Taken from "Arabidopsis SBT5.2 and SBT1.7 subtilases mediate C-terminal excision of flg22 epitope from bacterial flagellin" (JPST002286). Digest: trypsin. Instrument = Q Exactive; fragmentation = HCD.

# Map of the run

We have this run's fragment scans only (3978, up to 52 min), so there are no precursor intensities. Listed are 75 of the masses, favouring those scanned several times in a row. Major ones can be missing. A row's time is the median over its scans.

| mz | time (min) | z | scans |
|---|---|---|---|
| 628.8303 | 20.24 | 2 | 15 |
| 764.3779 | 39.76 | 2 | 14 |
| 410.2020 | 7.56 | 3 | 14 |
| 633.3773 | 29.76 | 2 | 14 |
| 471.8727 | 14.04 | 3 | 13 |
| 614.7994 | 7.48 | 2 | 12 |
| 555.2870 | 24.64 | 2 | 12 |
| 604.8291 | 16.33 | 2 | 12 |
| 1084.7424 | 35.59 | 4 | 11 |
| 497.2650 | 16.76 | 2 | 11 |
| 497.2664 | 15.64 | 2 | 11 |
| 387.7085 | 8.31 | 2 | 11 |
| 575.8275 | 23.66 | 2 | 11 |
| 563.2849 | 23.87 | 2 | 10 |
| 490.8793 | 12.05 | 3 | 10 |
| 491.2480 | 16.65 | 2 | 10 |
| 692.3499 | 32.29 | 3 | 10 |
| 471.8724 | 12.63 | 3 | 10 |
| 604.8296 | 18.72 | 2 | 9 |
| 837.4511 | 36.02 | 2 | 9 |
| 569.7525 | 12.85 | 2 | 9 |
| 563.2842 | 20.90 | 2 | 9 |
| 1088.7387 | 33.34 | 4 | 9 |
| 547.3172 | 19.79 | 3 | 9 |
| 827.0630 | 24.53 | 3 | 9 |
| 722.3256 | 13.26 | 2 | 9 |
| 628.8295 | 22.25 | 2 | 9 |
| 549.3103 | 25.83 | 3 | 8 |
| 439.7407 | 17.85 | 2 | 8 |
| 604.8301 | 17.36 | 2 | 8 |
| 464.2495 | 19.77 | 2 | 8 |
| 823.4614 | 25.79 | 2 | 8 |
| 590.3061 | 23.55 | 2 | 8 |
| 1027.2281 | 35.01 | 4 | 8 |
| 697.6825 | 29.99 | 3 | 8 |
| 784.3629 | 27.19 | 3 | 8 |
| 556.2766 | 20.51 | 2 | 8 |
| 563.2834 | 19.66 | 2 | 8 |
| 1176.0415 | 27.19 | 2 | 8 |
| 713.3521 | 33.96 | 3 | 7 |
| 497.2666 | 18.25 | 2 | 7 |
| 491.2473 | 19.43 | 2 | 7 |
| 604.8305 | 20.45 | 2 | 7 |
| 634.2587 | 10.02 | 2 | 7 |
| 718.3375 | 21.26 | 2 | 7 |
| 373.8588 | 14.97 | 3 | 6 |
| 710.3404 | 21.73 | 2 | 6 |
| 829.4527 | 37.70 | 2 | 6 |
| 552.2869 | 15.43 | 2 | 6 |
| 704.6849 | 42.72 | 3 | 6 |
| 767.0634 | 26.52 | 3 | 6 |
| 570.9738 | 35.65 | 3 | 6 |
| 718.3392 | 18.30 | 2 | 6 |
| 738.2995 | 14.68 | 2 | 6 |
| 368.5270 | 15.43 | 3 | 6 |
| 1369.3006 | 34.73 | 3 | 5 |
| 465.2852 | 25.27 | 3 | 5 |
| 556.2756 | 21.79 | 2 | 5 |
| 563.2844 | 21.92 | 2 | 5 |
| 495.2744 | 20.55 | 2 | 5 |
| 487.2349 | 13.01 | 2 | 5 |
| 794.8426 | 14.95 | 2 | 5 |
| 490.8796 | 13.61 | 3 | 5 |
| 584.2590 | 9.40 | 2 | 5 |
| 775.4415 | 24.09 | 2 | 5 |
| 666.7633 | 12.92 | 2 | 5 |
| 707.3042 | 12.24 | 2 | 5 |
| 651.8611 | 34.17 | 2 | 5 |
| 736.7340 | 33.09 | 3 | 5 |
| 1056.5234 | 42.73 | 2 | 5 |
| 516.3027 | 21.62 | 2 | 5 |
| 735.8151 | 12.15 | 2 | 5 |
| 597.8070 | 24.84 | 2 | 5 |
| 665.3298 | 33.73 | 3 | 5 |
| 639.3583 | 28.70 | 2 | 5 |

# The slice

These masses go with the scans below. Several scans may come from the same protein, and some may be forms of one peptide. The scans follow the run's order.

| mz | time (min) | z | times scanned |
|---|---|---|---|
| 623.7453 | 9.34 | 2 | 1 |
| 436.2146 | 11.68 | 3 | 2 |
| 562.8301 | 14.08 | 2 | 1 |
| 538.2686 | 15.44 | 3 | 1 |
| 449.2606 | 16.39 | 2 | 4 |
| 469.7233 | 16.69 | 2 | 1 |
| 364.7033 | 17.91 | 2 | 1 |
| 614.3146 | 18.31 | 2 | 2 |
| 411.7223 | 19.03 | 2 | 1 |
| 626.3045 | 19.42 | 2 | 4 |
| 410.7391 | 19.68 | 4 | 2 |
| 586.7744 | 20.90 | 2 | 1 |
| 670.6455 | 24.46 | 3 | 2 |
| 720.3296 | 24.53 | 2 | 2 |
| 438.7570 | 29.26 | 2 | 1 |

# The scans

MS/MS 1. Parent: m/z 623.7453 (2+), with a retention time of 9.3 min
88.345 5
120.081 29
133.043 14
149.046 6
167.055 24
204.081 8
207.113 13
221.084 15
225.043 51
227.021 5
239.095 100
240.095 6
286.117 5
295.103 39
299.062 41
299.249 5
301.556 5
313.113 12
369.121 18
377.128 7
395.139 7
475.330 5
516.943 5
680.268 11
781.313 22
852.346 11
Annotation: 120.081 is imm(F); 781.313 is y8; 133.043 is imm(C(cam)); 207.113 is a2; 680.268 is y7; 852.346 is y9; 395.139 is b3; 377.128 is b3-H2O
Candidates:
1. FSC[Carbamidomethyl]ATGDC[Carbamidomethyl]GSGK (confidence 90%)
Protein: Pathogenesis-related thaumatin superfamily protein (At1g20030, A0A654EBE0, Arabidopsis thaliana)

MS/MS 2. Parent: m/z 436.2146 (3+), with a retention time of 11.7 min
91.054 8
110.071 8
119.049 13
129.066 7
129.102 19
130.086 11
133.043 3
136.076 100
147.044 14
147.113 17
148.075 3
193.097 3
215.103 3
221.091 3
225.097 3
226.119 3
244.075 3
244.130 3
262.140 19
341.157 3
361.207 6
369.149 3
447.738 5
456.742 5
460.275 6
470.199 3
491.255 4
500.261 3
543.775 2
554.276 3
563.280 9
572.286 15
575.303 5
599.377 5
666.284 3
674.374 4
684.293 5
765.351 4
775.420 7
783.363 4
Annotation: 136.076 is imm(Y); 262.140 is y2; 129.102 is y1-H2O; 147.113 is y1; 572.286 is y11^2; 130.086 is y1-NH3; 563.280 is y11-H2O^2; 110.071 is imm(H); 775.420 is y7; 460.275 is y4; 361.207 is y3; 456.742 is y8^2; 575.303 is y5; 447.738 is y8-H2O^2; 674.374 is y6; 491.255 is y9-H2O^2; 193.097 is a2; 221.091 is b2; 225.097 is int. SH; 244.130 is y2-H2O; 369.149 is int. GSSH; 500.261 is y9^2; 215.103 is int. VD; 543.775 is y10^2
Candidates:
1. YGSSHTVDVVDK (confidence 99%)
Protein: Uclacyanin-2 (At2g44790, O80517, Arabidopsis thaliana)

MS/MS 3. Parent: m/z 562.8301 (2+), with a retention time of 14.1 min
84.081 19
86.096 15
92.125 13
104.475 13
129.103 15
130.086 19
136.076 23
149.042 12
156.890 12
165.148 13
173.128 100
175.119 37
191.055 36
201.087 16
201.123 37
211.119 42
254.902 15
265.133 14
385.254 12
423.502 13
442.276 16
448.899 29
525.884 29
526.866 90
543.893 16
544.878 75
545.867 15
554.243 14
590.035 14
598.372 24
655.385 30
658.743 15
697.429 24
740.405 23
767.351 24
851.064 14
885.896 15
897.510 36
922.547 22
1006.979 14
Annotation: 211.119 is b2-NH3; 175.119 is y1; 897.510 is y9; 697.429 is y7; 598.372 is y6; 740.405 is b8; 442.276 is y4; 86.096 is imm(L/I); 385.254 is y3
Candidates:
1. ARAEVGVGPLR (confidence 99%)
Protein: Pathogenesis-related protein 1 (ATCAPE3, O81888, Arabidopsis thaliana)

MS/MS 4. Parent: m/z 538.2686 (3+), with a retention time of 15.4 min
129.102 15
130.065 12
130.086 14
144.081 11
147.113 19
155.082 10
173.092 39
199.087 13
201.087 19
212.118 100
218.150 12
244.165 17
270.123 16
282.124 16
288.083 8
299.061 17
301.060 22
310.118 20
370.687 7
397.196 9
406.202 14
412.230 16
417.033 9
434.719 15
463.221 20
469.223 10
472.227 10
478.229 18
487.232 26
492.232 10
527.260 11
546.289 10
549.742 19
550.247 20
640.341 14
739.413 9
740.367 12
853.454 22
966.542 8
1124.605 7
Annotation: 173.092 is a2; 853.454 is y8; 147.113 is y1; 201.087 is b2; 412.230 is y4; 129.102 is y1-H2O; 130.086 is y1-NH3; 640.341 is y6; 218.150 is y2; 527.260 is y5; 739.413 is y7; 966.542 is y9; 1124.605 is y11
Candidates:
1. AEGGSSGTINVLDHGAK (confidence 99%)
Protein: hypothetical protein (AXX17_At5g14140, A0A178ULF7, Arabidopsis thaliana)

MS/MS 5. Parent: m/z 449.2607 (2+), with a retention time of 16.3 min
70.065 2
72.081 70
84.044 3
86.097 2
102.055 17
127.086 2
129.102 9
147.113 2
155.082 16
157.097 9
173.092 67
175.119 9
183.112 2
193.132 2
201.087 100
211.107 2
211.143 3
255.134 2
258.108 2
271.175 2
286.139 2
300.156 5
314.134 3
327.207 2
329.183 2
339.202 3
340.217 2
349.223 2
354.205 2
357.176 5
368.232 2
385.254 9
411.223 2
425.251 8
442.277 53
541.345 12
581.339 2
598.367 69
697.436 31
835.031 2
Compared with scan 3, this peptide measures about 227.14 Da lighter. Recurring here: that scan's y1, y3, y4, y6 and y7.
Annotation: 201.087 is b2; 72.081 is imm(V); 598.367 is y6; 173.092 is a2; 442.277 is y4; 697.436 is y7; 102.055 is imm(E); 155.082 is int. GP; 541.345 is y5; 385.254 is y3; 129.102 is int. VG-CO; 175.119 is y1; 157.097 is int. VG; 425.251 is y4-NH3; 357.176 is b4; 300.156 is b3; 211.143 is int. PL; 84.044 is imm(E-H2O); 368.232 is y3-NH3; 70.065 is imm(P); 329.183 is a4; 286.139 is int. EVG; 127.086 is int. GP-CO; 86.097 is imm(L/I); 271.175 is y5^2; 349.223 is y7^2; 581.339 is y6-NH3
Candidates:
1. AEVGVGPLR (confidence 99%)
Protein: Pathogenesis-related protein 1 (ATCAPE3, O81888, Arabidopsis thaliana)

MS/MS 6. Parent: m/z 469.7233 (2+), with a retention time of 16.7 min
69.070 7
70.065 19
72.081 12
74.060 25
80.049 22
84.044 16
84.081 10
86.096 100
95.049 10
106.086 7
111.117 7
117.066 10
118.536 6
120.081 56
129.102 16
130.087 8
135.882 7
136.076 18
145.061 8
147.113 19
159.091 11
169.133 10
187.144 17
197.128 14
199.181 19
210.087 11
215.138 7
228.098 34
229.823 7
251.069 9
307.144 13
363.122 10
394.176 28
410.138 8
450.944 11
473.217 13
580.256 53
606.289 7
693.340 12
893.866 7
Annotation: 86.096 is imm(L/I); 580.256 is y4; 228.098 is b3-H2O; 394.176 is y3; 74.060 is imm(T); 147.113 is y1; 187.144 is int. TL-CO; 129.102 is y1-H2O; 197.128 is int. TL-H2O; 307.144 is y2; 693.340 is y5; 159.091 is imm(W); 84.081 is imm(K-NH3); 117.066 is a2; 145.061 is b2; 130.087 is y1-NH3; 215.138 is int. TL
Candidates:
1. GSTLWSC[Carbamidomethyl]K (confidence 99%)
Protein: Pectin lyase-like superfamily protein (A0MEE3, Arabidopsis thaliana)

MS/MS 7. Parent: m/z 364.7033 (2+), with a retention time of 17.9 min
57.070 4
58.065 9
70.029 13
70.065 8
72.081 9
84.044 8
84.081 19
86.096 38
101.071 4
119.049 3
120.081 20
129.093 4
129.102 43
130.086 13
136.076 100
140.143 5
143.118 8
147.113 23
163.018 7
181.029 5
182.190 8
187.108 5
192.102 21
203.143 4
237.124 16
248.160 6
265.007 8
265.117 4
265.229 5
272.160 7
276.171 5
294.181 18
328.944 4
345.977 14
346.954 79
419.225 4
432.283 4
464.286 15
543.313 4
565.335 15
Annotation: none
Candidates: unassigned

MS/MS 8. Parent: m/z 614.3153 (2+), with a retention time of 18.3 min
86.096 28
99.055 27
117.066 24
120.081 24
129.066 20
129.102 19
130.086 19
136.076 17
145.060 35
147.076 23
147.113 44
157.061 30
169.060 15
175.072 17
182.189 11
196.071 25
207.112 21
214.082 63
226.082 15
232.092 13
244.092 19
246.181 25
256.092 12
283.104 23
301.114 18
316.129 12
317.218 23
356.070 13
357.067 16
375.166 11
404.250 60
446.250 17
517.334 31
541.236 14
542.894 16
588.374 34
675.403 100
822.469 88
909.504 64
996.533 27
Annotation: 675.403 is y7; 822.469 is y8; 909.504 is y9; 214.082 is b3-H2O; 404.250 is y4; 147.113 is y1; 145.060 is b2; 588.374 is y6; 517.334 is y5; 157.061 is int. SS-H2O; 86.096 is imm(L/I); 996.533 is y10; 246.181 is y2; 120.081 is imm(F); 117.066 is a2; 147.076 is int. SS-CO; 317.218 is y3; 129.102 is y1-H2O; 130.086 is y1-NH3; 301.114 is b4-H2O; 175.072 is int. SS; 446.250 is y9-H2O^2; 232.092 is b3
Candidates:
1. GSSSSFSAISAVK (confidence 99%)
Protein: Pathogenesis-related protein 1 (At1g50060, Q9LPM7, Arabidopsis thaliana)

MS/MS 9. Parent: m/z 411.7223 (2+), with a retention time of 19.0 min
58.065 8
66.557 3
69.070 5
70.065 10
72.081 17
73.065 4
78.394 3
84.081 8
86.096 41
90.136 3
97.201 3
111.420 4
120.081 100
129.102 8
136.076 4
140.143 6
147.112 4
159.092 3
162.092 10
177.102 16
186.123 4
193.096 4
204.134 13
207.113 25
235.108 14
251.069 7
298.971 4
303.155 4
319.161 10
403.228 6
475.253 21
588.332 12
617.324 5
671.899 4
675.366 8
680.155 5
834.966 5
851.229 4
Annotation: 120.081 is imm(F); 86.096 is imm(L/I); 207.113 is a2; 475.253 is y5; 72.081 is imm(V); 235.108 is b2; 204.134 is y2; 588.332 is y6; 319.161 is y3; 84.081 is imm(K-NH3); 129.102 is y1-H2O; 675.366 is y7; 147.112 is y1; 186.123 is y2-H2O
Candidates:
1. FSLGVDGK (confidence 99%)
Protein: Jacalin-related lectin 8 (JAL8, F4IB94, Arabidopsis thaliana)

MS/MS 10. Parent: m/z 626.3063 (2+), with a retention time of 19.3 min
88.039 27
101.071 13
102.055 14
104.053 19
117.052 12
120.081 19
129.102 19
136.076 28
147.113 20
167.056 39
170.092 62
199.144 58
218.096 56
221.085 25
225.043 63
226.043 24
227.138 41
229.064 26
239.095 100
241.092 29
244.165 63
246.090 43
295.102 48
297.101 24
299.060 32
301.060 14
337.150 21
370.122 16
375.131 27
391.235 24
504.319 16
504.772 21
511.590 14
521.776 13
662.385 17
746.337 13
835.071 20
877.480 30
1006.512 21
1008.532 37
Annotation: 244.165 is y2; 218.096 is a2; 246.090 is b2; 227.138 is y2-NH3; 877.480 is y8; 375.131 is b3; 229.064 is b2-NH3; 391.235 is y3; 1006.512 is y9; 147.113 is y1; 120.081 is imm(F); 104.053 is imm(M); 129.102 is y1-H2O; 662.385 is y6; 504.319 is y4; 102.055 is imm(E); 101.071 is imm(Q)
Candidates:
1. NMESQGTLFPK (confidence 99%)
Protein: Probable xyloglucan endotransglucosylase/hydrolase protein 23 (XTH23, Q38910, Arabidopsis thaliana)

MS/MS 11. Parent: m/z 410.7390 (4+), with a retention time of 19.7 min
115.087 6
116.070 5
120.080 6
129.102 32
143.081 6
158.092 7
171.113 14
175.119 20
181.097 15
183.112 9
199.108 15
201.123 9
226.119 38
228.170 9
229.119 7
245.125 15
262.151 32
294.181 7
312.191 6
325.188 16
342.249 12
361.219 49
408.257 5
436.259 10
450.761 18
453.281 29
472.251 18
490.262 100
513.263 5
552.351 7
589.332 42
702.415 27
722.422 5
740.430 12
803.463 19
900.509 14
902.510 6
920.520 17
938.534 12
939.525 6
Annotation: 490.262 is y4; 361.219 is y3; 589.332 is y5; 226.119 is int. PQ; 262.151 is y2; 453.281 is b4; 702.415 is y6; 175.119 is y1; 803.463 is y7; 472.251 is y4-H2O; 450.761 is y8^2; 920.520 is b9-H2O; 325.188 is int. VPQ; 245.125 is y2-NH3; 181.097 is int. TP-H2O; 199.108 is int. TP; 171.113 is int. TP-CO; 900.509 is y8; 938.534 is b9; 740.430 is b7; 436.259 is b4-NH3; 228.170 is b2; 201.123 is int. VE-CO; 294.181 is int. PTL-H2O; 229.119 is int. VE; 158.092 is y1-NH3; 552.351 is b5; 312.191 is int. PTL; 722.422 is b7-H2O; 513.263 is int. PQVST
Candidates:
1. KVPQVSTPTLVEVSR (confidence 99%)
Protein: Albumin (ALB, P02768, Homo sapiens), a common contaminant

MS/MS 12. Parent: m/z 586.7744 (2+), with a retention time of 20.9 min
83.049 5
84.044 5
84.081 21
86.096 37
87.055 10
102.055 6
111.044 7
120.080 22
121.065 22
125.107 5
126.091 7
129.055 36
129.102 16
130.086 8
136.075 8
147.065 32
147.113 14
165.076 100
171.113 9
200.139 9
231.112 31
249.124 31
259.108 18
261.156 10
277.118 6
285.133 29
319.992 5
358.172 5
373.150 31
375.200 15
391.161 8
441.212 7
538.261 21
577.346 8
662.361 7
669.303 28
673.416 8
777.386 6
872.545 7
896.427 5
Annotation: 86.096 is imm(L/I); 249.124 is a2; 373.150 is b3-H2O; 669.303 is y5; 120.080 is imm(F); 538.261 is y4; 84.081 is imm(K-NH3); 259.108 is b2-H2O; 129.102 is y1-H2O; 375.200 is y3; 147.113 is y1; 261.156 is y2; 87.055 is imm(N); 391.161 is b3; 136.075 is imm(Y); 130.086 is y1-NH3; 277.118 is b2; 102.055 is a1; 896.427 is y7; 358.172 is y3-NH3; 84.044 is imm(E-H2O)
Candidates:
1. EFNIMYNNK (confidence 99%)
Protein: LRR receptor-like serine/threonine-protein kinase IOS1 (IOS1, Q9C8I6, Arabidopsis thaliana)

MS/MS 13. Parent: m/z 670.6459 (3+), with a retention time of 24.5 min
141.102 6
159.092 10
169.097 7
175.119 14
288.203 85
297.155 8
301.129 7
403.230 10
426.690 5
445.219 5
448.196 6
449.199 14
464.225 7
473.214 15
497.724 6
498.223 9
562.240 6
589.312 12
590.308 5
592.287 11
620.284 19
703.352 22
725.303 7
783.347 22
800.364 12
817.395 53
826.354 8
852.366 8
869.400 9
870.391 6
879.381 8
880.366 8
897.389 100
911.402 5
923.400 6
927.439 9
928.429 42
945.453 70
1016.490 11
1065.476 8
Annotation: 897.389 is b7; 288.203 is y2; 945.453 is y7; 817.395 is y6; 928.429 is y7-NH3; 703.352 is y5; 783.347 is b6; 620.284 is b5; 473.214 is b4; 449.199 is b7^2; 175.119 is y1; 589.312 is y4; 800.364 is y6-NH3; 1016.490 is y8; 592.287 is a5; 403.230 is y3; 159.092 is imm(W); 869.400 is a7; 927.439 is y7-H2O; 879.381 is b7-H2O; 880.366 is b7-NH3; 297.155 is int. PAQ; 1065.476 is b9; 464.225 is y7-H2O^2; 169.097 is int. PA; 301.129 is int. YH; 497.724 is b8^2; 448.196 is int. YHF; 141.102 is int. PA-CO; 562.240 is int. HFYN; 445.219 is a4
Candidates:
1. ATYHFYNPAQNNWDLR (confidence 99%)
Protein: Hevein-like preproprotein (HEL, P43082, Arabidopsis thaliana)

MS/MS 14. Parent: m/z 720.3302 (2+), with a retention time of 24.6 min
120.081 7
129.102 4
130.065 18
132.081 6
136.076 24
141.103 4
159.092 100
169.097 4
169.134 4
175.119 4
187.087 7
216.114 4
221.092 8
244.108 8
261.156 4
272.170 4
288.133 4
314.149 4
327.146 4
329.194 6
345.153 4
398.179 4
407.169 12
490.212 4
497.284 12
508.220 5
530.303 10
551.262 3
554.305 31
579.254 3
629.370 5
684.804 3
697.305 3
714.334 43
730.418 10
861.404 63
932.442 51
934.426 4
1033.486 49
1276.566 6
Annotation: 159.092 is imm(W); 861.404 is y8; 932.442 is y9; 1033.486 is y10; 714.334 is y7; 554.305 is y6; 136.076 is imm(Y); 497.284 is y5; 407.169 is b3; 221.092 is b2; 244.108 is int. GW; 120.081 is imm(F); 329.194 is y3; 508.220 is b4; 272.170 is y2; 216.114 is int. GW-CO; 169.097 is int. PA; 490.212 is b4-H2O; 288.133 is int. WT; 175.119 is y1; 345.153 is int. GWT; 327.146 is int. GWT-H2O; 141.103 is int. PA-CO; 551.262 is a5; 697.305 is y7-NH3; 579.254 is b5
Candidates:
1. YGWTAFC[Carbamidomethyl]GPAGPR (confidence 99%)
Protein: Hevein-like preproprotein (HEL, P43082, Arabidopsis thaliana) (or a close relative)

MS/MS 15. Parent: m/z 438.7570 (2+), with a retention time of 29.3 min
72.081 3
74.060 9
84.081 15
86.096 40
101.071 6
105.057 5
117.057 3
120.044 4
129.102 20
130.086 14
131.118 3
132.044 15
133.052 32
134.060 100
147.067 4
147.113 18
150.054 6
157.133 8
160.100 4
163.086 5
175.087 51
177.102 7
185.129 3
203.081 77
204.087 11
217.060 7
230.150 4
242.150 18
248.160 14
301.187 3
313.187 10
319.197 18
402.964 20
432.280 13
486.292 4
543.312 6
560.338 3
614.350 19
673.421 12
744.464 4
Annotation: none
Candidates: none found

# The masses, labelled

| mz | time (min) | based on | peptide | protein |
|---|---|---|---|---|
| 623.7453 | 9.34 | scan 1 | FSC[Carbamidomethyl]ATGDC[Carbamidomethyl]GSGK | Pathogenesis-related thaumatin superfamily protein (A0A654EBE0) |
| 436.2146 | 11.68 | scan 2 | YGSSHTVDVVDK | At2g44790 |
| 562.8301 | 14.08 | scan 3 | ARAEVGVGPLR | ATCAPE3 |
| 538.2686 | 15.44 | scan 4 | AEGGSSGTINVLDHGAK | hypothetical protein (A0A178ULF7) |
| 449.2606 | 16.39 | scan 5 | AEVGVGPLR | ATCAPE3 |
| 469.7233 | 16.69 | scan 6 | GSTLWSC[Carbamidomethyl]K | Pectin lyase-like superfamily protein (A0MEE3) |
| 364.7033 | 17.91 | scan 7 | unknown | - |
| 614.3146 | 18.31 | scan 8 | GSSSSFSAISAVK | Pathogenesis-related protein 1 (Q9LPM7) |
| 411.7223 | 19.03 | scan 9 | FSLGVDGK | JAL8 |
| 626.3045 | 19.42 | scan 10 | NMESQGTLFPK | XTH23 |
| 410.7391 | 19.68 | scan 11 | KVPQVSTPTLVEVSR | ALB of Homo sapiens, a contaminant |
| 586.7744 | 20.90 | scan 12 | EFNIMYNNK | IOS1 |
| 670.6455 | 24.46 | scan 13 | ATYHFYNPAQNNWDLR | HEL |
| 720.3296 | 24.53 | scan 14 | YGWTAFC[Carbamidomethyl]GPAGPR | HEL (or a close relative) |
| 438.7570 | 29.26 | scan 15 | unknown | - |

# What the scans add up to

- Scans 3 and 5: 2 peptides of Pathogenesis-related protein 1 (ATCAPE3, O81888, Arabidopsis thaliana). These scans cover residues 40-50 of its 163 residues.
- Scans 13 and 14: 2 peptides of Hevein-like preproprotein (HEL, P43082, Arabidopsis thaliana). These scans cover residues 79-94 and 115-127 of its 212 residues. 1 of the peptides could also come from a close relative.